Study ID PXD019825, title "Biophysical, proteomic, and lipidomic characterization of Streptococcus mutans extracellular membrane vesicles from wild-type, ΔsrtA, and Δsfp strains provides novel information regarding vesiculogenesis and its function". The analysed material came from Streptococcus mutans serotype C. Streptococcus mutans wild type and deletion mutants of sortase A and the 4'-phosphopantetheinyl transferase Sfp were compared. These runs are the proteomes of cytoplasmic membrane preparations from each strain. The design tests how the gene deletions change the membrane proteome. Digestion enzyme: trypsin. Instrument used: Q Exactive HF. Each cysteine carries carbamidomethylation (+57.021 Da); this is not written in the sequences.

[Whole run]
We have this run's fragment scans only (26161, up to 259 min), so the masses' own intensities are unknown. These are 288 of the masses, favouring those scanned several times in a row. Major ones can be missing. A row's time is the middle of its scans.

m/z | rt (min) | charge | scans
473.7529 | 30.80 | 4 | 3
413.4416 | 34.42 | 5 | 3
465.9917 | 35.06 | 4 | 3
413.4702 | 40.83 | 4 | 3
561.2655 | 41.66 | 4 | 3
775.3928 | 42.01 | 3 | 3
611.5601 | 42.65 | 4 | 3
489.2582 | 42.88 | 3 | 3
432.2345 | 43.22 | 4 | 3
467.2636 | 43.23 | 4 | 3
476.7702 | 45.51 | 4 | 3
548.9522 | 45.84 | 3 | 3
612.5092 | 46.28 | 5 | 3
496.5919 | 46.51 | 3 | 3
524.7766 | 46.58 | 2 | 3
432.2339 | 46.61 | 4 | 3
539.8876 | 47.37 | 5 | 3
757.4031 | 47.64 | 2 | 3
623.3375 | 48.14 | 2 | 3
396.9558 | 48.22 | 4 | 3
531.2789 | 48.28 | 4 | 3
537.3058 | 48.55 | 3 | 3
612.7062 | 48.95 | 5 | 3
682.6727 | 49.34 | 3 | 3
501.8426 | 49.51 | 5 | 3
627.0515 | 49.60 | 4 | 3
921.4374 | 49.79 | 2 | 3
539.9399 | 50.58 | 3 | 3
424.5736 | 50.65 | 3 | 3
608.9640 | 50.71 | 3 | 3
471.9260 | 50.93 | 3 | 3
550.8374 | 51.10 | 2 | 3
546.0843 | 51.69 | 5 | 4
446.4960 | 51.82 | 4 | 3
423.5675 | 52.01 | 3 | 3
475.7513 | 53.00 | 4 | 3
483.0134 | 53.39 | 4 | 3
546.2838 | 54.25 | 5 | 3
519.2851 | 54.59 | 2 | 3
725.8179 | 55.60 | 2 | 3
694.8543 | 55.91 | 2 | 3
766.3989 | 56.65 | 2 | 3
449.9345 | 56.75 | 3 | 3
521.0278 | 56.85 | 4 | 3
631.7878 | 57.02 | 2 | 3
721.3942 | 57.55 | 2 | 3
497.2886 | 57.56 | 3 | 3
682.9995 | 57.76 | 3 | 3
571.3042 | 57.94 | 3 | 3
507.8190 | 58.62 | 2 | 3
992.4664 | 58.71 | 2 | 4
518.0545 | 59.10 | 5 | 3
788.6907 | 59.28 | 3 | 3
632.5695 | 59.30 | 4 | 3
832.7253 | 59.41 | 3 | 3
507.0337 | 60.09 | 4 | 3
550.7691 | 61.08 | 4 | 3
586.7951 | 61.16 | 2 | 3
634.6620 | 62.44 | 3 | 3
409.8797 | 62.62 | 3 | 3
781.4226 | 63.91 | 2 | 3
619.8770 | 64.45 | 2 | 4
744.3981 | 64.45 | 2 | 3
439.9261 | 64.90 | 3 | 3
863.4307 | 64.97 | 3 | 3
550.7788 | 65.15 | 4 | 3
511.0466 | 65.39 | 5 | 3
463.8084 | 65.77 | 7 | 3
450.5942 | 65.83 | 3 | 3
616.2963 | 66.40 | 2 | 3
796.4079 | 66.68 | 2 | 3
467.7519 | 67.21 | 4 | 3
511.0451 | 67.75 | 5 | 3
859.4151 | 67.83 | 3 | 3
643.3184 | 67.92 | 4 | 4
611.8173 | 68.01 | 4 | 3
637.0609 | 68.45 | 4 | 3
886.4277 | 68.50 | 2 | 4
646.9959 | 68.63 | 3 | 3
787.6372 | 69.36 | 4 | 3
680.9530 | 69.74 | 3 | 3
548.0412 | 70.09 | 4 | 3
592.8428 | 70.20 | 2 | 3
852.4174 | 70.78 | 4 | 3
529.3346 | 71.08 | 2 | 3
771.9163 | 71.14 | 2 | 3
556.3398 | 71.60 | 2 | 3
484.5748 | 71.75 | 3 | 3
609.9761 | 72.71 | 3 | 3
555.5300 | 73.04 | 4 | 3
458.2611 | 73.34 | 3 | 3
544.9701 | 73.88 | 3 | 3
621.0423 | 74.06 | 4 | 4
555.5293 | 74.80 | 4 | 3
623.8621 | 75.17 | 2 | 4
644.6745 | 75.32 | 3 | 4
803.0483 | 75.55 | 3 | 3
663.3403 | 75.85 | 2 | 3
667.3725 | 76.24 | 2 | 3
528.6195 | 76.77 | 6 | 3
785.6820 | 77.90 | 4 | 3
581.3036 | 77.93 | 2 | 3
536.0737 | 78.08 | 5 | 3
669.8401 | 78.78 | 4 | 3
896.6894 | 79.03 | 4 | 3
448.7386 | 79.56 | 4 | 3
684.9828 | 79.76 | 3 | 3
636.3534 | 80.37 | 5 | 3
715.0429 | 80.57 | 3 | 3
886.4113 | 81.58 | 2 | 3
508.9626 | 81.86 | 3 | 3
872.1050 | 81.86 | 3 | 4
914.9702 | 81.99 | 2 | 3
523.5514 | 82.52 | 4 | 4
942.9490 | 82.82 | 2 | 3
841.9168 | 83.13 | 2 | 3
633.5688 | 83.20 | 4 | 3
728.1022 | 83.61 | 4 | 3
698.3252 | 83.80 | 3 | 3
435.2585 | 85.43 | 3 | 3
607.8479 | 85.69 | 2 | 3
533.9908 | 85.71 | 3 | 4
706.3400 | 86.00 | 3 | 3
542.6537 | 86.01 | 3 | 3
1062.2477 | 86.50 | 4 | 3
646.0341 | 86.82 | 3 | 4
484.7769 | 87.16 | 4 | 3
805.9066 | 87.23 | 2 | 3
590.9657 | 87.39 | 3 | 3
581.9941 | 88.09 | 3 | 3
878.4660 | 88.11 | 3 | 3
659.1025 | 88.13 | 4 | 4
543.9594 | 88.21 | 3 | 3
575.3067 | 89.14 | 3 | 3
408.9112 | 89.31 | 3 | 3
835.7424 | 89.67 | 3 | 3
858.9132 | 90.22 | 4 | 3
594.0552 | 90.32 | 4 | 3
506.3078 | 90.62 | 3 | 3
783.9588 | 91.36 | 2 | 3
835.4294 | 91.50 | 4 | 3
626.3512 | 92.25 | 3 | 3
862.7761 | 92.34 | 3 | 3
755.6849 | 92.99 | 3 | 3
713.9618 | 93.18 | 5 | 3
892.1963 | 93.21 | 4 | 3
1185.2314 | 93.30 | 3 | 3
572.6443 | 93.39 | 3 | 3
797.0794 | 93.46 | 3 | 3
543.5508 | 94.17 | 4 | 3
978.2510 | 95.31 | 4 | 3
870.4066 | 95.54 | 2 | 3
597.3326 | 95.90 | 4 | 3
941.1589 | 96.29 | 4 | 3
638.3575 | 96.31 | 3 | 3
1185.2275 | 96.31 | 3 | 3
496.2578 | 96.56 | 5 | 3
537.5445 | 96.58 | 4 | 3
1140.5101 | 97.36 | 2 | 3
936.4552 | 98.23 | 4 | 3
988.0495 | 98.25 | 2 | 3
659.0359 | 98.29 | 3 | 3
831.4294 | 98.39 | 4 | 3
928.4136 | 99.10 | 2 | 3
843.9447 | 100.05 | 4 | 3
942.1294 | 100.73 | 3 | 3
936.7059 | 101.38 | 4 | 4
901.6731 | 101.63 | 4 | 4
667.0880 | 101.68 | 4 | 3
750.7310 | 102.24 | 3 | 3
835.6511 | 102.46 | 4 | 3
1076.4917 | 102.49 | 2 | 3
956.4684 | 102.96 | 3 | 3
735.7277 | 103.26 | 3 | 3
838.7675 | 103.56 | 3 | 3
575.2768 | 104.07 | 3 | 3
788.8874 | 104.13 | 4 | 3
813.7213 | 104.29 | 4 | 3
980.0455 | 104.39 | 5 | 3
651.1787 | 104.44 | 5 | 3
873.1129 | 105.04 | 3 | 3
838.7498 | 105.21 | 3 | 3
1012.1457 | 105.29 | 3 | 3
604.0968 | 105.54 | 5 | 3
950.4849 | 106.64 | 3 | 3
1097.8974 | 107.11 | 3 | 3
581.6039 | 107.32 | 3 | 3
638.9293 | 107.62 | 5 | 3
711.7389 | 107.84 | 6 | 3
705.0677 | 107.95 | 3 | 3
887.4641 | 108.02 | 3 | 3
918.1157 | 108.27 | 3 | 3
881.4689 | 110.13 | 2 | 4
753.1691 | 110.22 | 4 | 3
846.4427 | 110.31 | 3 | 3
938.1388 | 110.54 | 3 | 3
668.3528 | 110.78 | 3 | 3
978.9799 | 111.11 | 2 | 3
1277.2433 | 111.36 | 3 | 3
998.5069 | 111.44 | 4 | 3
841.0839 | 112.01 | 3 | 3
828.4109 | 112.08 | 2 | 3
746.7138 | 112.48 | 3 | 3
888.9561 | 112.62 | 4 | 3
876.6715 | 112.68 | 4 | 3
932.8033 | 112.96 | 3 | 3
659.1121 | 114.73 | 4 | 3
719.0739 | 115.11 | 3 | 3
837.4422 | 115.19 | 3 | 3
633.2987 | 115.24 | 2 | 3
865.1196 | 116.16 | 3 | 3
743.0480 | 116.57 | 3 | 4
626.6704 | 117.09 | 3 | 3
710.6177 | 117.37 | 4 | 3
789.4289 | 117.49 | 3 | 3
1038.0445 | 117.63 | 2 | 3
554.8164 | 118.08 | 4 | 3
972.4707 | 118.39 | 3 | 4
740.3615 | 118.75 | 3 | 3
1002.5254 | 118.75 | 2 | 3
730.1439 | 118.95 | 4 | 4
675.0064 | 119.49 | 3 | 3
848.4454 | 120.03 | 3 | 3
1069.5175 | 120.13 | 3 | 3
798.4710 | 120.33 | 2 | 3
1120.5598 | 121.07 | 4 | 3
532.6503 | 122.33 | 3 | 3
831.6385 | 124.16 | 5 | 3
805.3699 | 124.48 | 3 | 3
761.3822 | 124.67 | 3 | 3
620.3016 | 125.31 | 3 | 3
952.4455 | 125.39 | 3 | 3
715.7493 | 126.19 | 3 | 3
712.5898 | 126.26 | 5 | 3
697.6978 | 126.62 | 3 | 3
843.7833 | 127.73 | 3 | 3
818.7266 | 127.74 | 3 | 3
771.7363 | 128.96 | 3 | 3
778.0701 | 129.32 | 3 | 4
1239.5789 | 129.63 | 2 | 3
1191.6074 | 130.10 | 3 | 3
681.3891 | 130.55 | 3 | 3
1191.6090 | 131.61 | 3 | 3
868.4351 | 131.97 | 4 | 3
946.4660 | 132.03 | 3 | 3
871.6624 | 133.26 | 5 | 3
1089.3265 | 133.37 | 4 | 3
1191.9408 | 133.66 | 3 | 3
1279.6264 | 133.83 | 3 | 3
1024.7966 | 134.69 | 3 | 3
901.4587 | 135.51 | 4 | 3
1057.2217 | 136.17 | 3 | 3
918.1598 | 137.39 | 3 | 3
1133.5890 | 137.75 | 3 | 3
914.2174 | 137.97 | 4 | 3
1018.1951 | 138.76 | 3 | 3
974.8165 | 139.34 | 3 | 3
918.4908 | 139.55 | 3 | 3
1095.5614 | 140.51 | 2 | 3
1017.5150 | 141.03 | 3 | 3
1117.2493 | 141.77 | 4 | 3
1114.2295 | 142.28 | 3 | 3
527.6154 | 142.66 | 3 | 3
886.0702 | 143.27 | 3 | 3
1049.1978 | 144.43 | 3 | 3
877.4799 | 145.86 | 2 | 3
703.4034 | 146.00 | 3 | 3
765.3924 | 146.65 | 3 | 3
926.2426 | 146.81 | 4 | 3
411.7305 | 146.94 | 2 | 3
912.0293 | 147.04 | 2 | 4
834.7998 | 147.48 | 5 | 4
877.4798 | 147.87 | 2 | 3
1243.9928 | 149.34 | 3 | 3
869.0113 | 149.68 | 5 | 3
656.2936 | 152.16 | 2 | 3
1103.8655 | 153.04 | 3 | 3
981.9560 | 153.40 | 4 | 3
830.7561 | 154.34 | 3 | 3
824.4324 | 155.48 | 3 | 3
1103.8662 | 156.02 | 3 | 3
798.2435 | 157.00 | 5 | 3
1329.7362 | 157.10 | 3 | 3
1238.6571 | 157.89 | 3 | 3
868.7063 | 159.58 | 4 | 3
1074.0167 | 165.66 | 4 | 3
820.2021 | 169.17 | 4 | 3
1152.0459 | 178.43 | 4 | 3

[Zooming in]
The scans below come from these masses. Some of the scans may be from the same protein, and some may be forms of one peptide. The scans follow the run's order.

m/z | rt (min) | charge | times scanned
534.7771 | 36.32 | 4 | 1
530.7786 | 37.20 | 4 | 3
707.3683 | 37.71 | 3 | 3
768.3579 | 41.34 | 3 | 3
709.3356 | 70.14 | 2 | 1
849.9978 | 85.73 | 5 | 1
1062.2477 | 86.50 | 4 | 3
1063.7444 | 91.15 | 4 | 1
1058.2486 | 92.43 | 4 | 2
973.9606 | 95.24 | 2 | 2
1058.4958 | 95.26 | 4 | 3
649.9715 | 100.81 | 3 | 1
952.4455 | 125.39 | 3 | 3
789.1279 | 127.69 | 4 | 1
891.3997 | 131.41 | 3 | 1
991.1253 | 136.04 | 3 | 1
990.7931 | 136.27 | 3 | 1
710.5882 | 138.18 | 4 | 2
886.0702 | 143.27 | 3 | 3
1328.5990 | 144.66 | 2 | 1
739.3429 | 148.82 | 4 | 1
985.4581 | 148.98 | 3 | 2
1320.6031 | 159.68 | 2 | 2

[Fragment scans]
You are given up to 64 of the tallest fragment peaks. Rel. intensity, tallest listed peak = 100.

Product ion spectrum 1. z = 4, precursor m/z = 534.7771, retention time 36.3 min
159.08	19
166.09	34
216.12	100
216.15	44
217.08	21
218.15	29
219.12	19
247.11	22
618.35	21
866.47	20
Leading candidate: SAVM(+15.99)VGLKDGKEDTATAVEAK [weak]
From: ABC transporter substrate-binding protein (IGS65_000420, A0AAX1K2I9), if the peptide is right
Peak identities: 218.15 [y(2)] | 618.35 [y(6)] | 866.47 [y(17)++] | 159.08 [b(2)]

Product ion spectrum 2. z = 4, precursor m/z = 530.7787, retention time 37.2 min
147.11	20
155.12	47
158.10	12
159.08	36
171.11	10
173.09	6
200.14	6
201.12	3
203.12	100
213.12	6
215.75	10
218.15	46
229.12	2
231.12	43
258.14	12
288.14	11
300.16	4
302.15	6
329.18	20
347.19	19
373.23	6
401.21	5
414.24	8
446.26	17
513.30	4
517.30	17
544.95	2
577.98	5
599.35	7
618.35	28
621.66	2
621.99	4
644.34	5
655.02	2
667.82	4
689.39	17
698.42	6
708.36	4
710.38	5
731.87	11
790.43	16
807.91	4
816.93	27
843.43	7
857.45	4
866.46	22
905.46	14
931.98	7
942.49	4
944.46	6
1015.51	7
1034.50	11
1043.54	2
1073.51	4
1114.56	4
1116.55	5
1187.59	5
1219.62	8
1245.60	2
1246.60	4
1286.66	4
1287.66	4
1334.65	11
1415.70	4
Leading candidate: SAVMVGLKDGKEDTATAVEAK [very strong]
From: ABC transporter substrate-binding protein (IGS65_000420, A0AAX1K2I9)
Peak identities: 203.12 [internal VM-CO] | 218.15 [y(2)] | 231.12 [internal VM] | 159.08 [b(2)] | 618.35 [y(6)] | 816.93 [y(16)++] | 866.46 [y(17)++] | 147.11 [y(1)] | 329.18 [y(3)-H2O] | 347.19 [y(3)] | 689.39 [y(7)] | 446.26 [y(4)] | 517.30 [y(5)] | 790.43 [y(8)] | 905.46 [y(9)] | 258.14 [b(3)] | 1034.50 [y(10)] | 288.14 [internal MVG] | 1334.65 [y(13)] | 731.87 [y(14)++] | 171.11 [internal AV] | 1219.62 [y(12)] | 414.24 [internal GLKD] | 931.98 [y(18)++] | 173.09 [internal TA] | 200.14 [y(2)-H2O] | 302.15 [internal AVM] | 577.98 [y(17)+++] | 300.16 [internal AVE] | 667.82 [y(13)++] | 857.45 [y(17)-H2O++] | 621.99 [y(18)+++ isotope] | 201.12 [y(2)-NH3] | 621.66 [y(18)+++] | 544.95 [y(16)+++] | 229.12 [internal VE]

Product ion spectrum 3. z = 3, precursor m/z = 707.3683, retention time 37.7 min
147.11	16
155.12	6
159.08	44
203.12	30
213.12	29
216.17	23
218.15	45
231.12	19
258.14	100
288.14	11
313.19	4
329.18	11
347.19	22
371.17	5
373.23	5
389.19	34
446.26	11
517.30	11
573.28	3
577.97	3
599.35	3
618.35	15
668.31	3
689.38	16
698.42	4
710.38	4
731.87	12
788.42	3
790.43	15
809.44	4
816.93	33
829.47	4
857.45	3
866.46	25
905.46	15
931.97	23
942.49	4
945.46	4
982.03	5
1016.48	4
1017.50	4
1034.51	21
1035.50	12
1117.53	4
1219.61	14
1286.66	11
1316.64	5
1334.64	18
Same neutral mass as scan 2, in a different charge state. Recurring here: that scan's y(9), y(10), y(12), y(13), y(14)++, y(16)++, y(17)++ and y(18)++.
Leading candidate: SAVMVGLKDGKEDTATAVEAK [very strong]
From: ABC transporter substrate-binding protein (IGS65_000420, A0AAX1K2I9)
Peak identities: 258.14 [b(3)] | 218.15 [y(2)] | 159.08 [b(2)] | 389.19 [b(4)] | 816.93 [y(16)++] | 203.12 [internal VM-CO] | 866.46 [y(17)++] | 931.97 [y(18)++] | 347.19 [y(3)] | 1034.51 [y(10)] | 231.12 [internal VM] | 1334.64 [y(13)] | 689.38 [y(7)] | 147.11 [y(1)] | 618.35 [y(6)] | 905.46 [y(9)] | 790.43 [y(8)] | 1219.61 [y(12)] | 731.87 [y(14)++] | 517.30 [y(5)] | 288.14 [internal MVG] | 329.18 [y(3)-H2O] | 446.26 [y(4)] | 1316.64 [y(13)-H2O] | 371.17 [b(4)-H2O] | 1016.48 [y(10)-H2O] | 857.45 [y(17)-H2O++] | 573.28 [y(11)-NH3++] | 788.42 [y(15)++]

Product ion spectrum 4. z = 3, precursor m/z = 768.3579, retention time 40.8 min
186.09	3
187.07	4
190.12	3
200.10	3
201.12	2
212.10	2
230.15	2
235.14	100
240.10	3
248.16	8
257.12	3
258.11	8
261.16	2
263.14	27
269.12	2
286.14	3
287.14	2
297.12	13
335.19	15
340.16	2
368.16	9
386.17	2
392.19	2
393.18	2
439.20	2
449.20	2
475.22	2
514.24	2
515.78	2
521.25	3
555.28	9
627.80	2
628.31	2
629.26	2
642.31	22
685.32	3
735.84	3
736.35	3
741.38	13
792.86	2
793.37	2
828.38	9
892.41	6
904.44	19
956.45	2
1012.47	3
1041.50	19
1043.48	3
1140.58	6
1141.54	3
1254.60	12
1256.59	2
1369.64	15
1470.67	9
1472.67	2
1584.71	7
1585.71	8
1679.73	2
Leading candidate: YVEGAGAANTN(+0.98)NVHYVSGYSTK [strong]; else YVEGAGAANTNN(+0.98)VHYVSGYSTK [very weak]
The peaks do not settle the modification site.
From: ABC transporter substrate-binding protein (IGS65_000420, A0AAX1K2I9)
Peak identities, assuming the first: 235.14 [a(2)] | 263.14 [b(2)] | 642.31 [y(6)] | 904.44 [y(8)] | 1041.50 [y(9)] | 335.19 [y(3)] | 1369.64 [y(12)] | 741.38 [y(7)] | 1254.60 [y(11)] | 828.38 [y(15)++] | 555.28 [y(5)] | 1470.67 [y(13)] | 248.16 [y(2)] | 258.11 [internal EGA] | 1585.71 [y(14) isotope] | 1584.71 [y(14)] | 892.41 [y(17)++] | 1140.58 [y(10)] | 187.07 [internal EG] | 1012.47 [y(20)-NH3++] | 240.10 [internal EGA-H2O] | 521.25 [y(9)++] | 186.09 [internal AN] | 200.10 [internal AGA] | 736.35 [y(13)++ isotope] | 685.32 [y(12)++] | 286.14 [internal VEG] | 735.84 [y(13)++] | 257.12 [internal AAN] | 627.80 [y(11)++] | 514.24 [internal NVHY] | 956.45 [y(19)++] | 269.12 [internal ANT-H2O] | 230.15 [y(2)-H2O] | 792.86 [y(14)++] | 287.14 [internal ANT] | 392.19 [b(3)] | 449.20 [b(4)]

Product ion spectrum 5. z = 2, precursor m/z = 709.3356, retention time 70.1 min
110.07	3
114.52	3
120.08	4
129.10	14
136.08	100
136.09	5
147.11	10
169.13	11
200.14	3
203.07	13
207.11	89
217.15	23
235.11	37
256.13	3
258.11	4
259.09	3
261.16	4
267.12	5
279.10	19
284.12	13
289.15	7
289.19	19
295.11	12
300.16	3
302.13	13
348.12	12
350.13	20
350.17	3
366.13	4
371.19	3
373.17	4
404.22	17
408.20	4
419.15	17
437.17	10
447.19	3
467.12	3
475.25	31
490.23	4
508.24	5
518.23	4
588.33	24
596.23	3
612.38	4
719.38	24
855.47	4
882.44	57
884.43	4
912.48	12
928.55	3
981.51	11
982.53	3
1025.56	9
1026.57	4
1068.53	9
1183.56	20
Leading candidate: AYDSVYMIADAAK [very strong]
From: ABC transporter substrate-binding protein (IGS65_000420, A0AAX1K2I9)
Peak identities: 136.08 [imm Y] | 207.11 [a(2)] | 882.44 [y(8)] | 235.11 [b(2)] | 475.25 [y(5)] | 588.33 [y(6)] | 719.38 [y(7)] | 350.13 [b(3)] | 1183.56 [y(11)] | 279.10 [internal YD] | 289.19 [y(3)] | 419.15 [b(4)-H2O] | 129.10 [y(1)-H2O] | 284.12 [internal DSV-H2O] | 203.07 [internal DS] | 302.13 [internal DSV] | 295.11 [internal YM] | 348.12 [internal YDS-H2O] | 981.51 [y(9)] | 147.11 [y(1)] | 437.17 [b(4)] | 1068.53 [y(10)] | 267.12 [internal YM-CO] | 258.11 [internal ADA] | 408.20 [internal YMI] | 518.23 [b(5)-H2O] | 366.13 [internal YDS] | 371.19 [internal IADA] | 300.16 [internal IAD] | 200.14 [y(2)-H2O]

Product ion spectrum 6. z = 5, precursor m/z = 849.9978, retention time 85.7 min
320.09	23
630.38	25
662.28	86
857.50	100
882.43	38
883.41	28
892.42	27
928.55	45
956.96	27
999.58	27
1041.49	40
Leading candidate: DM(+15.99)GLTQPILGPDGFNDEKYVEGAGAANTNNVHYVSGYSTK [weak]
From: ABC transporter substrate-binding protein (IGS65_000420, A0AAX1K2I9), if the peptide is right
Peak identities: 662.28 [b(6)] | 1041.49 [y(9)] | 883.41 [y(17)-NH3++] | 320.09 [b(3)]

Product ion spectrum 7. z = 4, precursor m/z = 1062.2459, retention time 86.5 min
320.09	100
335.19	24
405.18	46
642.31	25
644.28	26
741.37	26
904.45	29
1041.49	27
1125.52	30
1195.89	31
Compared with scan 4, this peptide measures about 1942.90 Da heavier. The peaks in common include that scan's y(3), y(6), y(7), y(8) and y(9).
Leading candidate: DM(+15.99)GLTQPILGPDGFNDEKYVEGAGAANTNNVHYVSGYSTK [weak]
From: ABC transporter substrate-binding protein (IGS65_000420, A0AAX1K2I9), if the peptide is right
Peak identities: 320.09 [b(3)] | 1125.52 [y(32)+++] | 904.45 [y(8)] | 1041.49 [y(9)] | 644.28 [b(6)-H2O] | 741.37 [y(7)] | 642.31 [y(6)] | 335.19 [y(3)]

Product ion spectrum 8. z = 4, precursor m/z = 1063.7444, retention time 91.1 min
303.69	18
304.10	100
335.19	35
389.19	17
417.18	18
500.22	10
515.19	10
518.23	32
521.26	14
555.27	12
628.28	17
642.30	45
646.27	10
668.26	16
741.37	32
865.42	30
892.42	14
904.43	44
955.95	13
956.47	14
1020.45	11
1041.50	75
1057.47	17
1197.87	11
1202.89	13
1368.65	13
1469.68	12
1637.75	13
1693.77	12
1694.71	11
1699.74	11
Leading candidate: DMGLTQPILGPDGFNDEKYVEGAGAANTNNVHYVSGYSTK, carrying a sodium ion in place of a proton (+21.982 Da) at an undetermined site [weak]
From: ABC transporter substrate-binding protein (IGS65_000420, A0AAX1K2I9), if the peptide is right
Peak identities: 304.10 [b(3)] | 1041.50 [y(9)] | 642.30 [y(6)] | 904.43 [y(8)] | 335.19 [y(3)] | 741.37 [y(7)] | 518.23 [b(5)] | 417.18 [b(4)] | 1057.47 [b(19)++] | 628.28 [b(6)-H2O] | 389.19 [a(4)] | 521.26 [y(9)++] | 955.95 [y(19)++] | 1202.89 [y(34)+++] | 1637.75 [y(15)-NH3] | 1368.65 [y(12)] | 1469.68 [y(13)] | 1693.77 [b(16)] | 555.27 [y(5)] | 500.22 [b(5)-H2O]

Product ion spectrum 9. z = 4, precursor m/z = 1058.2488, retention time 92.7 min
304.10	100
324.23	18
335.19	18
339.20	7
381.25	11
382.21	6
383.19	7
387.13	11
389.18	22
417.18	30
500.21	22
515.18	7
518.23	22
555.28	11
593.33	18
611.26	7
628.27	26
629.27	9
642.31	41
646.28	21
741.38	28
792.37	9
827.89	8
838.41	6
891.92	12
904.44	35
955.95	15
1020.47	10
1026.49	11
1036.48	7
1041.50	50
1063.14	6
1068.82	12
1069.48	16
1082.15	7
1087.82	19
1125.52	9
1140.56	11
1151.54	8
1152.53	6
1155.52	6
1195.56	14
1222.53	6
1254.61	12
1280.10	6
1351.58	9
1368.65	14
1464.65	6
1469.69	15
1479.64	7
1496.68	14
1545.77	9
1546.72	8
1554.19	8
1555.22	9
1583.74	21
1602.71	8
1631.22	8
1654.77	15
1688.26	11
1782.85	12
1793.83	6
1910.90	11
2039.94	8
Compared with scan 4, this peptide measures about 1926.91 Da heavier. Recurring here: scan 4's y(3), y(5), y(6), y(7), y(8), y(9), y(10) and y(11).
Leading candidate: DMGLTQPILGPDGFNDEKYVEGAGAANTNNVHYVSGYSTK [very strong]
From: ABC transporter substrate-binding protein (IGS65_000420, A0AAX1K2I9)
Peak identities: 304.10 [b(3)] | 1041.50 [y(9)] | 642.31 [y(6)] | 904.44 [y(8)] | 417.18 [b(4)] | 741.38 [y(7)] | 628.27 [b(6)-H2O] | 389.18 [a(4)] | 518.23 [b(5)] | 500.21 [b(5)-H2O] | 1583.74 [y(14)] | 646.28 [b(6)] | 1087.82 [y(31)+++] | 324.23 [internal PIL] | 593.33 [internal PILGPD] | 335.19 [y(3)] | 955.95 [y(19)++] | 1654.77 [y(15)] | 1469.69 [y(13)] | 1195.56 [y(34)+++] | 1368.65 [y(12)] | 1496.68 [y(28)++] | 1254.61 [y(11)] | 1782.85 [y(17)] | 1068.82 [y(30)+++] | 891.92 [y(17)++] | 1140.56 [y(10)] | 381.25 [internal PILG] | 1910.90 [y(19)] | 555.28 [y(5)] | 1020.47 [y(20)++] | 1125.52 [y(32)+++] | 792.37 [y(14)++] | 1151.54 [y(22)++] | 827.89 [y(15)++] | 1602.71 [y(30)++] | 1554.19 [y(29)++] | 2039.94 [y(20)] | 1631.22 [y(31)++] | 383.19 [internal LGPD] | 1036.48 [y(29)+++] | 339.20 [internal QPI] | 1280.10 [y(24)++] | 838.41 [b(8)-H2O]

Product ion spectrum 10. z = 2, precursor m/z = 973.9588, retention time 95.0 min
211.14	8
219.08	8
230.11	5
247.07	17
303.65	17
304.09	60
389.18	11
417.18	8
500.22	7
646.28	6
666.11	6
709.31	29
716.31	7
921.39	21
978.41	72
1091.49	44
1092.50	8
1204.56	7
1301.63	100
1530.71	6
Against scan 9, the neutral mass is about 2283.06 Da lighter. Recurring here: scan 9's b(3), b(4) and b(6).
Leading candidate: DMGLTQPILGPDGFNDEK [very strong]
From: ABC transporter substrate-binding protein (IGS65_000420, A0AAX1K2I9)
Peak identities: 1301.63 [y(12)] | 978.41 [y(9)] | 304.09 [b(3)] | 1091.49 [y(10)] | 709.31 [y(6)] | 921.39 [y(8)] | 247.07 [b(2)] | 389.18 [a(4)] | 211.14 [internal PI] | 219.08 [a(2)] | 417.18 [b(4)] | 500.22 [b(5)-H2O] | 646.28 [b(6)] | 230.11 [internal TQ]

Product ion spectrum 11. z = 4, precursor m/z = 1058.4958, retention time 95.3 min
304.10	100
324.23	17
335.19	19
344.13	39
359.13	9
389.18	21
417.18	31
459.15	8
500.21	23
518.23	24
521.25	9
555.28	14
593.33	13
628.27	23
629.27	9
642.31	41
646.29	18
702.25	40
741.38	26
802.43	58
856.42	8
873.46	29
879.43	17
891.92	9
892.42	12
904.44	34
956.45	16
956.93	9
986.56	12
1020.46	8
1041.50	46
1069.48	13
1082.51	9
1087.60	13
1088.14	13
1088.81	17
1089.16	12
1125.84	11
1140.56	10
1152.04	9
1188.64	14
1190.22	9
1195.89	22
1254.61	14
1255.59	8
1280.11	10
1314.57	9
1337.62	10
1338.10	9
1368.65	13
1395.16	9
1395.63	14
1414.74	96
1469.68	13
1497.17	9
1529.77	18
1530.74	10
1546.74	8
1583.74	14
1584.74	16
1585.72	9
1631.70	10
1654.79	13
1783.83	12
Relative to scan 9, the neutral mass is about 0.99 Da heavier. Recurring here: scan 9's y(11), y(12), y(13), y(14), y(15), y(17)++, y(20)++ and y(24)++. Shifted by that mass, divided by the ion's charge: scan 9's y(28)++ to 1497.17, y(31)++ to 1631.70, y(31)+++ to 1088.14, y(32)+++ to 1125.84, y(34)+++ to 1195.89.
Leading candidate: DMGLTQPILGPDGFN(+0.98)DEKYVEGAGAANTNNVHYVSGYSTK [weak]; else DMGLTQPILGPDGFNDEKYVEGAGAANTNNVHYVSGYSTK with an M+1 precursor [very weak]; else DMGLTQPILGPDGFNDEKYVEGAGAAN(+0.98)TNNVHYVSGYSTK [very weak]
From: ABC transporter substrate-binding protein (IGS65_000420, A0AAX1K2I9), if the peptide is right
Peak identities, assuming the first: 304.10 [b(3)] | 1041.50 [y(9)] | 642.31 [y(6)] | 904.44 [y(8)] | 417.18 [b(4)] | 741.38 [y(7)] | 518.23 [b(5)] | 500.21 [b(5)-H2O] | 628.27 [b(6)-H2O] | 1195.89 [y(34)+++] | 389.18 [a(4)] | 335.19 [y(3)] | 646.29 [b(6)] | 324.23 [internal PIL] | 1584.74 [y(14) isotope] | 956.45 [b(18)-H2O++] | 1583.74 [y(14)] | 555.28 [y(5)] | 1254.61 [y(11)] | 1368.65 [y(12)] | 1088.14 [y(31)+++] | 1469.68 [y(13)] | 1654.79 [y(15)] | 892.42 [y(17)++ isotope] | 1125.84 [y(32)+++] | 1337.62 [y(25)++] | 1280.11 [y(24)++] | 1631.70 [y(31)++] | 1140.56 [y(10)] | 891.92 [y(17)++] | 1497.17 [y(28)++] | 956.93 [b(18)-NH3++] | 1152.04 [b(21)-H2O++] | 521.25 [y(9)++] | 1020.46 [y(20)++] | 856.42 [b(8)]

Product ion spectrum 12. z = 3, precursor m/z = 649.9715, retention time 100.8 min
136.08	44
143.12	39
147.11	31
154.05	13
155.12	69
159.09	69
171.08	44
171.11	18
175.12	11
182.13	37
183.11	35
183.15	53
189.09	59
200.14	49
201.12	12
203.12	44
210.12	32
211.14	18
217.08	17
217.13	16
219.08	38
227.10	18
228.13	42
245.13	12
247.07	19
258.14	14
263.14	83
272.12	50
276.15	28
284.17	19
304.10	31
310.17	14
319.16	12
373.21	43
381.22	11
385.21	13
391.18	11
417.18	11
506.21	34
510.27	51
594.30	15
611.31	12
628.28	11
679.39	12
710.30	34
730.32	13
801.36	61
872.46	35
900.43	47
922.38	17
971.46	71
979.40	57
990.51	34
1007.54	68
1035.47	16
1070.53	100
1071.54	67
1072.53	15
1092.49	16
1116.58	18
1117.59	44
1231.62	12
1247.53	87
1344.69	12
Compared with scan 10, the neutral mass is about 0.99 Da heavier. The peaks in common include scan 10's b(2), b(3) and b(4). Moved by the same mass: that scan's y(6) to 710.30, y(8) to 922.38, y(9) to 979.40, y(10) to 1092.49.
Leading candidate: DMGLTQPILGPDGFN(+0.98)DEK [very strong]
From: ABC transporter substrate-binding protein (IGS65_000420, A0AAX1K2I9)
Peak identities: 979.40 [y(9)] | 219.08 [a(2)] | 506.21 [y(4)] | 710.30 [y(6)] | 304.10 [b(3)] | 147.11 [y(1)] | 276.15 [y(2)] | 247.07 [b(2)] | 922.38 [y(8)] | 1092.49 [y(10)] | 258.14 [y(2)-H2O] | 417.18 [b(4)] | 628.28 [b(6)-H2O] | 391.18 [y(3)]

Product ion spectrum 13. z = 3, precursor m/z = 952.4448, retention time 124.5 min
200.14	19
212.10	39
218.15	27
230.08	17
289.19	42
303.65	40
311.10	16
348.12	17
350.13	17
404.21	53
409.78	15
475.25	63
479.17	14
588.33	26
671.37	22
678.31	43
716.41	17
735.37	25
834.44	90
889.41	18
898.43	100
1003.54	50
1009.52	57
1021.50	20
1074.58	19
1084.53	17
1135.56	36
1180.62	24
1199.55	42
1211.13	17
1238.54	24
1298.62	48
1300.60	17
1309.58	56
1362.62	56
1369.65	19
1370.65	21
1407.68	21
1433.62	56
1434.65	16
Against scan 5, the neutral mass is about 1437.66 Da heavier. Recurring here: that scan's y(3), y(5) and y(6).
Leading candidate: AKYGEEPNMFAALAYDSVYM(+15.99)IADAAK [very strong]
From: ABC transporter substrate-binding protein (IGS65_000420, A0AAX1K2I9)
Peak identities: 898.43 [y(8)] | 834.44 [y(8)-CH4SO] | 475.25 [y(5)] | 1362.62 [y(12)] | 1309.58 [b(12)] | 404.21 [y(4)] | 1298.62 [y(12)-CH4SO] | 678.31 [b(6)] | 289.19 [y(3)] | 1199.55 [y(11)] | 212.10 [internal PN] | 1135.56 [y(11)-CH4SO] | 218.15 [y(2)] | 588.33 [y(6)] | 735.37 [y(7)] | 1238.54 [b(11)] | 671.37 [y(7)-CH4SO] | 1370.65 [y(13)-CH4SO isotope] | 1369.65 [y(13)-CH4SO] | 200.14 [b(2)] | 889.41 [b(8)] | 350.13 [internal YGE] | 1084.53 [y(10)] | 311.10 [internal YM(+15.99)] | 479.17 [internal YGEE]

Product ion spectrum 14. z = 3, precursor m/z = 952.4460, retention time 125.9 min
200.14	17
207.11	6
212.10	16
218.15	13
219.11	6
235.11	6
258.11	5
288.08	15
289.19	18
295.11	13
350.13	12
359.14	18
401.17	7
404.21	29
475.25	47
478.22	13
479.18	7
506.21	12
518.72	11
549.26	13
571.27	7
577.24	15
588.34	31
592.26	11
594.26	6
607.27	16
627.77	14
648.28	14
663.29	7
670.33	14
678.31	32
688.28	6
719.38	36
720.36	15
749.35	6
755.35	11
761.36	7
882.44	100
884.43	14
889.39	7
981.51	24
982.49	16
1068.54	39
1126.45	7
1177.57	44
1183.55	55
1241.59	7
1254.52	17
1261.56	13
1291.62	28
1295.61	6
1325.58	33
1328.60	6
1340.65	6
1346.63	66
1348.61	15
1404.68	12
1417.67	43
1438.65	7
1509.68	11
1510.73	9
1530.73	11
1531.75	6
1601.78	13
The same precursor as scan 13. A modification may sit on another residue here, which would move the fragments between the two sites. Shared peaks include that scan's b(2), b(6), b(8), y(2), y(3), y(4), y(5) and y(6).
Leading candidate: AKYGEEPNM(+15.99)FAALAYDSVYMIADAAK [very strong]
From: ABC transporter substrate-binding protein (IGS65_000420, A0AAX1K2I9)
Peak identities: 882.44 [y(8)] | 1346.63 [y(12)] | 1183.55 [y(11)] | 475.25 [y(5)] | 1417.67 [y(13)] | 1068.54 [y(10)] | 719.38 [y(7)] | 1325.58 [b(12)] | 678.31 [b(6)] | 588.34 [y(6)] | 404.21 [y(4)] | 981.51 [y(9)] | 359.14 [internal PNM(+15.99)] | 289.19 [y(3)] | 1254.52 [b(11)] | 200.14 [b(2)] | 212.10 [internal PN] | 577.24 [internal PNM(+15.99)FA] | 627.77 [b(11)++] | 1601.78 [y(15)] | 218.15 [y(2)] | 549.26 [b(5)] | 295.11 [internal M(+15.99)F] | 350.13 [internal YGE] | 518.72 [b(9)++] | 755.35 [b(14)++] | 1530.73 [y(14)] | 592.26 [b(10)++] | 1509.68 [b(14)] | 663.29 [b(12)++] | 889.39 [b(8)] | 1438.65 [b(13)] | 479.18 [internal YGEE] | 235.11 [internal AY] | 207.11 [internal AY-CO] | 219.11 [internal FA] | 1328.60 [y(24)++] | 258.11 [internal ADA]

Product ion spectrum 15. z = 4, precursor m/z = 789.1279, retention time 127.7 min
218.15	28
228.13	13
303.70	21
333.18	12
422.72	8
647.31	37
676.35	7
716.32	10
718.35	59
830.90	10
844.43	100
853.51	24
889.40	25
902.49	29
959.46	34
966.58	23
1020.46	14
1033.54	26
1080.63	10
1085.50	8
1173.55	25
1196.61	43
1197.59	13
Relative to scan 13, this peptide measures about 298.17 Da heavier. The peaks in common include that scan's b(8) and y(2). Moved by the same mass: that scan's y(7) to 1033.54 (y(10) here), y(8) to 1196.61 (y(11) here).
Leading candidate: AKYGEEPNMFAALAYDSVYMIADAAKDAK [strong]
From: ABC transporter substrate-binding protein (IGS65_000420, A0AAX1K2I9)
Peak identities: 1196.61 [y(11)] | 902.49 [y(9)] | 218.15 [y(2)] | 1033.54 [y(10)] | 889.40 [b(8)] | 1020.46 [b(9)] | 333.18 [y(3)] | 830.90 [y(15)++]
Apparently also in the isolation window: LNLKLDGVINIDVDPACLVER, charge 3, m/z 789.43; its peaks: 228.13 [b(2)] | 844.43 [y(7)] | 853.51 [b(8)] | 959.46 [y(8)] | 1173.55 [y(10)]

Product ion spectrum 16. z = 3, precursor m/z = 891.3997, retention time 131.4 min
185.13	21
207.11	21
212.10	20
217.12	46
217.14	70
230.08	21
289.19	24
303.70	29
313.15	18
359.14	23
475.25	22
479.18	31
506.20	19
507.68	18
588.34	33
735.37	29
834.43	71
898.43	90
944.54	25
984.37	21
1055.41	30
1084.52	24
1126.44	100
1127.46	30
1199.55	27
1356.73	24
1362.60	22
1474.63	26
Compared with scan 13, the neutral mass is about 183.14 Da lighter. Recurring here: that scan's y(3), y(5), y(6), y(7), y(8), y(10), y(11) and y(12). Shifted by that mass: that scan's b(11) to 1055.41 (b(9) here), b(12) to 1126.44 (b(10) here).
Leading candidate: YGEEPNM(+15.99)FAALAYDSVYM(+15.99)IADAAK [very strong]
From: ABC transporter substrate-binding protein (IGS65_000420, A0AAX1K2I9)
Peak identities: 1126.44 [b(10)] | 898.43 [y(8)] | 834.43 [y(8)-CH4SO] | 588.34 [y(6)] | 479.18 [b(4)] | 1055.41 [b(9)] | 735.37 [y(7)] | 1199.55 [y(11)] | 289.19 [y(3)] | 1084.52 [y(10)] | 359.14 [internal PNM(+15.99)] | 475.25 [y(5)] | 1362.60 [y(12)] | 185.13 [internal AL] | 984.37 [b(8)] | 506.20 [internal PNM(+15.99)F]

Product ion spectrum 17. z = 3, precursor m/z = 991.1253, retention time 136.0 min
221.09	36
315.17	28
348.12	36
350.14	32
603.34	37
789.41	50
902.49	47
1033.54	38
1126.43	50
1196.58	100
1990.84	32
Leading candidate: YGEEPNM(+15.99)FAALAYDSVYMIADAAKDAK with an M+1 precursor [strong]
From: ABC transporter substrate-binding protein (IGS65_000420, A0AAX1K2I9)
Peak identities: 1196.58 [y(11)] | 1126.43 [b(10)] | 789.41 [y(8)] | 902.49 [y(9)] | 1033.54 [y(10)] | 603.34 [y(6)] | 221.09 [b(2)] | 350.14 [b(3)] | 315.17 [y(3)-H2O]

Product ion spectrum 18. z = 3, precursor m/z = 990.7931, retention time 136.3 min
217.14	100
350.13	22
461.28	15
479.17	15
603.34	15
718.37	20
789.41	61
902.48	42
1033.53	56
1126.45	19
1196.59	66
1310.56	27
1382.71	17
Relative to scan 16, this peptide measures about 298.18 Da heavier. The peaks in common include scan 16's b(4) and b(10). Moved by the same mass: that scan's y(7) to 1033.53 (y(10) here), y(8) to 1196.59 (y(11) here), y(10) to 1382.71 (y(13) here).
Leading candidate: YGEEPNM(+15.99)FAALAYDSVYMIADAAKDAK [strong]
From: ABC transporter substrate-binding protein (IGS65_000420, A0AAX1K2I9)
Peak identities: 1196.59 [y(11)] | 789.41 [y(8)] | 1033.53 [y(10)] | 902.48 [y(9)] | 1310.56 [b(12)] | 350.13 [b(3)] | 718.37 [y(7)] | 1126.45 [b(10)] | 1382.71 [y(13)] | 603.34 [y(6)] | 479.17 [b(4)] | 461.28 [y(4)]

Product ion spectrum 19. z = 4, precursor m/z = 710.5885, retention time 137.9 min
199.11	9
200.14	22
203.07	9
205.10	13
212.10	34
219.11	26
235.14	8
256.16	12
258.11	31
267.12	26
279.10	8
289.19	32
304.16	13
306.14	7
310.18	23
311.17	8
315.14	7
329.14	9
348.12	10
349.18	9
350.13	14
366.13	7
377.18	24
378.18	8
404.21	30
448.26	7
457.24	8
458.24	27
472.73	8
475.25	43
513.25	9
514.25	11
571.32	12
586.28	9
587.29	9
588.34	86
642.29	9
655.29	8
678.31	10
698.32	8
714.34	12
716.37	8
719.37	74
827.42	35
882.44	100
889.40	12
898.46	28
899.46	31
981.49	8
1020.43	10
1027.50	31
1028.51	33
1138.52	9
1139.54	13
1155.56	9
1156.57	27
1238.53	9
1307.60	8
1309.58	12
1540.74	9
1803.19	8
Compared with scan 13, this peptide measures about 15.99 Da lighter. Recurring here: that scan's b(2), b(6), b(8), b(12), y(3), y(4), y(5) and y(6). Shifted by that mass: scan 13's y(7) to 719.37, y(8) to 882.44.
Leading candidate: AKYGEEPNMFAALAYDSVYMIADAAK [strong]
From: ABC transporter substrate-binding protein (IGS65_000420, A0AAX1K2I9)
Peak identities: 882.44 [y(8)] | 588.34 [y(6)] | 719.37 [y(7)] | 475.25 [y(5)] | 289.19 [y(3)] | 258.11 [internal ADA] | 404.21 [y(4)] | 200.14 [b(2)] | 350.13 [internal YGE] | 256.16 [internal AAL] | 889.40 [b(8)] | 1309.58 [b(12)] | 348.12 [internal YDS-H2O] | 1020.43 [b(9)] | 678.31 [b(6)] | 349.18 [internal KYG] | 329.14 [internal ADAA] | 457.24 [y(5)-H2O] | 655.29 [b(12)++] | 366.13 [internal YDS]
Apparently also in the isolation window: ATGFVIPTWQEALQEFYK, charge 3, m/z 710.03; its peaks: 310.18 [y(2)] | 377.18 [b(4)] | 586.28 [y(4)] | 714.34 [y(5)] | 1027.50 [y(8)] | 1155.56 [y(9)]

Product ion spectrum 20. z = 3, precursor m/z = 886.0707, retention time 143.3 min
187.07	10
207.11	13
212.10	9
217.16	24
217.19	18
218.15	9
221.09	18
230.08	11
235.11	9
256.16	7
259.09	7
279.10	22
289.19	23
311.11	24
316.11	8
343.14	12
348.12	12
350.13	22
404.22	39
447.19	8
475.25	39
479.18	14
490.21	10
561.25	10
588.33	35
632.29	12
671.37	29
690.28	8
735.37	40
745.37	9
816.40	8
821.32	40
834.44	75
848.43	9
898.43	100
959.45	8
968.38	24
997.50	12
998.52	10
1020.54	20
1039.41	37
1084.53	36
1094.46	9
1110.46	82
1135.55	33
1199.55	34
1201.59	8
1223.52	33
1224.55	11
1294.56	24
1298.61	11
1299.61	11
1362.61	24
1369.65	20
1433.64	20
Relative to scan 16, the neutral mass is about 15.99 Da lighter. The peaks in common include that scan's y(3), y(5), y(6), y(7), y(8), y(10), y(11) and y(12). Shifted by that mass: that scan's b(8) to 968.38, b(9) to 1039.41, b(10) to 1110.46.
Leading candidate: YGEEPNMFAALAYDSVYM(+15.99)IADAAK [very strong]
From: ABC transporter substrate-binding protein (IGS65_000420, A0AAX1K2I9)
Peak identities: 898.43 [y(8)] | 1110.46 [b(10)] | 834.44 [y(8)-CH4SO] | 821.32 [b(7)] | 735.37 [y(7)] | 404.22 [y(4)] | 475.25 [y(5)] | 1039.41 [b(9)] | 1084.53 [y(10)] | 588.33 [y(6)] | 1199.55 [y(11)] | 1223.52 [b(11)] | 1135.55 [y(11)-CH4SO] | 671.37 [y(7)-CH4SO] | 968.38 [b(8)] | 1362.61 [y(12)] | 1294.56 [b(12)] | 311.11 [internal YM(+15.99)] | 289.19 [y(3)] | 279.10 [internal YD] | 350.13 [b(3)] | 1369.65 [y(13)-CH4SO] | 1433.64 [y(13)] | 1020.54 [y(10)-CH4SO] | 221.09 [b(2)] | 479.18 [b(4)] | 207.11 [internal AY-CO] | 997.50 [y(9)] | 343.14 [internal PNM] | 632.29 [internal PNMFAA] | 561.25 [internal PNMFA] | 187.07 [internal GE] | 235.11 [internal AY] | 212.10 [internal PN] | 218.15 [y(2)] | 690.28 [b(6)] | 447.19 [internal M(+15.99)IAD] | 316.11 [internal GEE] | 259.09 [internal EE] | 256.16 [internal AAL]

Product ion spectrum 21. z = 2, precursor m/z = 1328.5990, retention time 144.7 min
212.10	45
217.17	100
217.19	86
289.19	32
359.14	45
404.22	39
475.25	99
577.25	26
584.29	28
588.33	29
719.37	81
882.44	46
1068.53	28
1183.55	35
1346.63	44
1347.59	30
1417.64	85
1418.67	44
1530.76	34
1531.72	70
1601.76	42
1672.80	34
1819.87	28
The same neutral mass as scan 20, at another charge. A modification may sit on another residue here, which would move the fragments between the two sites. Shared peaks include that scan's y(3), y(4), y(5) and y(6).
Leading candidate: YGEEPNM(+15.99)FAALAYDSVYMIADAAK [very strong]
From: ABC transporter substrate-binding protein (IGS65_000420, A0AAX1K2I9)
Peak identities: 475.25 [y(5)] | 1417.64 [y(13)] | 719.37 [y(7)] | 882.44 [y(8)] | 212.10 [internal PN] | 359.14 [internal PNM(+15.99)] | 1346.63 [y(12)] | 1601.76 [y(15)] | 404.22 [y(4)] | 1183.55 [y(11)] | 1530.76 [y(14)] | 1672.80 [y(16)] | 289.19 [y(3)] | 588.33 [y(6)] | 1068.53 [y(10)] | 1819.87 [y(17)]

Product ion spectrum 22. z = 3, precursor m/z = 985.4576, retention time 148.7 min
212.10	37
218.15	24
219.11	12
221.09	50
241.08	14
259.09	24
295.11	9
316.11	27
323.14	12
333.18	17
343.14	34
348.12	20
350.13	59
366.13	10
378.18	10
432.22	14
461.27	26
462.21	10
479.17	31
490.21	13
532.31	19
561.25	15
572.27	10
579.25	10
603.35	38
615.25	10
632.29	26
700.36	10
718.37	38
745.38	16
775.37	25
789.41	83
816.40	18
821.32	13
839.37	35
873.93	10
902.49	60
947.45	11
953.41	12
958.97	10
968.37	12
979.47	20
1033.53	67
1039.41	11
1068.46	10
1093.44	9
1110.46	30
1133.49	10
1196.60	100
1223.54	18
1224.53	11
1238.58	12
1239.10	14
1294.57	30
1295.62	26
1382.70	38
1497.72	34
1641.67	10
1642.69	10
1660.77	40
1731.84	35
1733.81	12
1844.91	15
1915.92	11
Against scan 18, the neutral mass is about 16.01 Da lighter. Shared peaks include scan 18's y(4), y(6), y(7), y(8), y(9), y(10), y(11) and y(13). Shifted by that mass: that scan's b(10) to 1110.46, b(12) to 1294.57.
Leading candidate: YGEEPNMFAALAYDSVYMIADAAKDAK [very strong]
From: ABC transporter substrate-binding protein (IGS65_000420, A0AAX1K2I9)
Peak identities: 1196.60 [y(11)] | 789.41 [y(8)] | 1033.53 [y(10)] | 902.49 [y(9)] | 350.13 [b(3)] | 221.09 [b(2)] | 1660.77 [y(15)] | 718.37 [y(7)] | 1382.70 [y(13)] | 603.35 [y(6)] | 212.10 [internal PN] | 1731.84 [y(16)] | 1497.72 [y(14)] | 343.14 [internal PNM] | 479.17 [b(4)] | 1110.46 [b(10)] | 1294.57 [b(12)] | 316.11 [internal GEE] | 632.29 [internal PNMFAA] | 461.27 [y(4)] | 218.15 [y(2)] | 259.09 [internal EE] | 348.12 [internal YDS-H2O] | 979.47 [parent-H2O+++] | 532.31 [y(5)] | 1223.54 [b(11)] | 333.18 [y(3)] | 561.25 [internal PNMFA] | 1844.91 [y(17)] | 241.08 [internal EE-H2O] | 490.21 [internal PNMF] | 821.32 [b(7)] | 1238.58 [y(23)++] | 968.37 [b(8)] | 219.11 [internal FA] | 1915.92 [y(18)] | 1039.41 [b(9)] | 1641.67 [b(15)-H2O] | 1642.69 [b(15)-NH3] | 366.13 [internal YDS] | 700.36 [y(7)-H2O] | 295.11 [internal YM] | 1093.44 [b(10)-NH3]

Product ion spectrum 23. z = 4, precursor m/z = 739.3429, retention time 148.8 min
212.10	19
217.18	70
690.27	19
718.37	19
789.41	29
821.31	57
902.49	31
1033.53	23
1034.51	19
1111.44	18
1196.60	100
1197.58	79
Same neutral mass as scan 22, at another charge and at about the same time. The peaks in common include scan 22's b(7), y(7), y(8), y(9), y(10) and y(11).
Leading candidate: YGEEPNMFAALAYDSVYMIADAAKDAK [strong]
From: ABC transporter substrate-binding protein (IGS65_000420, A0AAX1K2I9)
Peak identities: 1196.60 [y(11)] | 821.31 [b(7)] | 902.49 [y(9)] | 789.41 [y(8)] | 1033.53 [y(10)] | 212.10 [internal PN] | 690.27 [b(6)] | 718.37 [y(7)]

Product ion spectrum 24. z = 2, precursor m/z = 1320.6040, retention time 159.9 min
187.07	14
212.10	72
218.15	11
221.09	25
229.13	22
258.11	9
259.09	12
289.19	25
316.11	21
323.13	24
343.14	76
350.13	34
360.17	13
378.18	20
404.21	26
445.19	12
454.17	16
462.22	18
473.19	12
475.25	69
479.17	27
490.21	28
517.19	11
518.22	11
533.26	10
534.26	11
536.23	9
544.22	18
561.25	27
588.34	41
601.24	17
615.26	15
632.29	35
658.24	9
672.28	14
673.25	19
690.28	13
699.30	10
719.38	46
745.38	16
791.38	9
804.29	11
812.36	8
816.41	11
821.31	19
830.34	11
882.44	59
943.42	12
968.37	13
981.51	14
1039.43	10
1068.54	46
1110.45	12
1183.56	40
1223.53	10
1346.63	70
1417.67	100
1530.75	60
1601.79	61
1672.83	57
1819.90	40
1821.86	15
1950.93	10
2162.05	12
Against scan 21, this peptide measures about 15.99 Da lighter. Recurring here: that scan's y(10), y(11), y(12), y(13), y(14), y(15), y(16) and y(17).
Leading candidate: YGEEPNMFAALAYDSVYMIADAAK [very strong]
From: ABC transporter substrate-binding protein (IGS65_000420, A0AAX1K2I9)
Peak identities: 1417.67 [y(13)] | 343.14 [internal PNM] | 212.10 [internal PN] | 1346.63 [y(12)] | 475.25 [y(5)] | 1601.79 [y(15)] | 1530.75 [y(14)] | 882.44 [y(8)] | 1672.83 [y(16)] | 719.38 [y(7)] | 1068.54 [y(10)] | 588.34 [y(6)] | 1183.56 [y(11)] | 1819.90 [y(17)] | 632.29 [internal PNMFAA] | 350.13 [b(3)] | 490.21 [internal PNMF] | 479.17 [b(4)] | 561.25 [internal PNMFA] | 404.21 [y(4)] | 289.19 [y(3)] | 221.09 [b(2)] | 316.11 [internal GEE] | 673.25 [b(6)-NH3] | 821.31 [b(7)] | 187.07 [internal GE] | 981.51 [y(9)] | 690.28 [b(6)] | 259.09 [internal EE] | 1110.45 [b(10)] | 218.15 [y(2)] | 804.29 [b(7)-NH3] | 1223.53 [b(11)] | 1039.43 [b(9)] | 1950.93 [y(18)] | 258.11 [internal ADA]

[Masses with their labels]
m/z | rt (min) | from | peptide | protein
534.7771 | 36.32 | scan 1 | SAVM(+15.99)VGLKDGKEDTATAVEAK (uncertain) | ABC transporter substrate-binding protein (A0AAX1K2I9), if the peptide is right
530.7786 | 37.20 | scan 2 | SAVMVGLKDGKEDTATAVEAK | ABC transporter substrate-binding protein (A0AAX1K2I9)
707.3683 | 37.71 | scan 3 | SAVMVGLKDGKEDTATAVEAK | ABC transporter substrate-binding protein (A0AAX1K2I9)
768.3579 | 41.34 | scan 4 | YVEGAGAANTN(+0.98)NVHYVSGYSTK (site uncertain) | ABC transporter substrate-binding protein (A0AAX1K2I9)
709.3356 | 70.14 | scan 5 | AYDSVYMIADAAK | ABC transporter substrate-binding protein (A0AAX1K2I9)
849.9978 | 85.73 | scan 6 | DM(+15.99)GLTQPILGPDGFNDEKYVEGAGAANTNNVHYVSGYSTK (uncertain) | ABC transporter substrate-binding protein (A0AAX1K2I9), if the peptide is right
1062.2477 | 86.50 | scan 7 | DM(+15.99)GLTQPILGPDGFNDEKYVEGAGAANTNNVHYVSGYSTK (uncertain) | ABC transporter substrate-binding protein (A0AAX1K2I9), if the peptide is right
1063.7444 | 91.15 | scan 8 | DMGLTQPILGPDGFNDEKYVEGAGAANTNNVHYVSGYSTK, carrying a sodium ion in place of a proton (+21.982 Da) at an undetermined site (only a guess) | ABC transporter substrate-binding protein (A0AAX1K2I9), if the peptide is right
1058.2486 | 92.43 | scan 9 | DMGLTQPILGPDGFNDEKYVEGAGAANTNNVHYVSGYSTK | ABC transporter substrate-binding protein (A0AAX1K2I9)
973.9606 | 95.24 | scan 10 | DMGLTQPILGPDGFNDEK | ABC transporter substrate-binding protein (A0AAX1K2I9)
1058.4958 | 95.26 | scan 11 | DMGLTQPILGPDGFN(+0.98)DEKYVEGAGAANTNNVHYVSGYSTK (uncertain) | ABC transporter substrate-binding protein (A0AAX1K2I9), if the peptide is right
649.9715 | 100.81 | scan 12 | DMGLTQPILGPDGFN(+0.98)DEK | ABC transporter substrate-binding protein (A0AAX1K2I9)
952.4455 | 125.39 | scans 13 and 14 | AKYGEEPNM(+15.99)FAALAYDSVYMIADAAK | ABC transporter substrate-binding protein (A0AAX1K2I9)
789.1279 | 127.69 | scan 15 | AKYGEEPNMFAALAYDSVYMIADAAKDAK | ABC transporter substrate-binding protein (A0AAX1K2I9)
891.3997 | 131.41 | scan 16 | YGEEPNM(+15.99)FAALAYDSVYM(+15.99)IADAAK | ABC transporter substrate-binding protein (A0AAX1K2I9)
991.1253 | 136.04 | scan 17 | YGEEPNM(+15.99)FAALAYDSVYMIADAAKDAK with an M+1 precursor | ABC transporter substrate-binding protein (A0AAX1K2I9)
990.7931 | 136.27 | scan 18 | YGEEPNM(+15.99)FAALAYDSVYMIADAAKDAK | ABC transporter substrate-binding protein (A0AAX1K2I9)
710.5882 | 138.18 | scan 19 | AKYGEEPNMFAALAYDSVYMIADAAK | ABC transporter substrate-binding protein (A0AAX1K2I9)
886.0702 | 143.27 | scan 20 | YGEEPNMFAALAYDSVYM(+15.99)IADAAK | ABC transporter substrate-binding protein (A0AAX1K2I9)
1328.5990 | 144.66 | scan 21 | YGEEPNM(+15.99)FAALAYDSVYMIADAAK | ABC transporter substrate-binding protein (A0AAX1K2I9)
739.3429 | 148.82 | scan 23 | YGEEPNMFAALAYDSVYMIADAAKDAK | ABC transporter substrate-binding protein (A0AAX1K2I9)
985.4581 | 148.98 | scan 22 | YGEEPNMFAALAYDSVYMIADAAKDAK | ABC transporter substrate-binding protein (A0AAX1K2I9)
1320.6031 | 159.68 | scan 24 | YGEEPNMFAALAYDSVYMIADAAK | ABC transporter substrate-binding protein (A0AAX1K2I9)

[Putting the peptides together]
- Scans 2, 3, 4, 5, 9, 10, 12, 13, 14, 15, 16, 17, 18, 19, 20, 21, 22, 23 and 24: 9 peptides of ABC transporter substrate-binding protein (IGS65_000420, A0AAX1K2I9). These scans cover residues 254-293, 309-337 and 370-390 of its 390 residues. Scans 1, 6, 7, 8 and 11 may belong here too.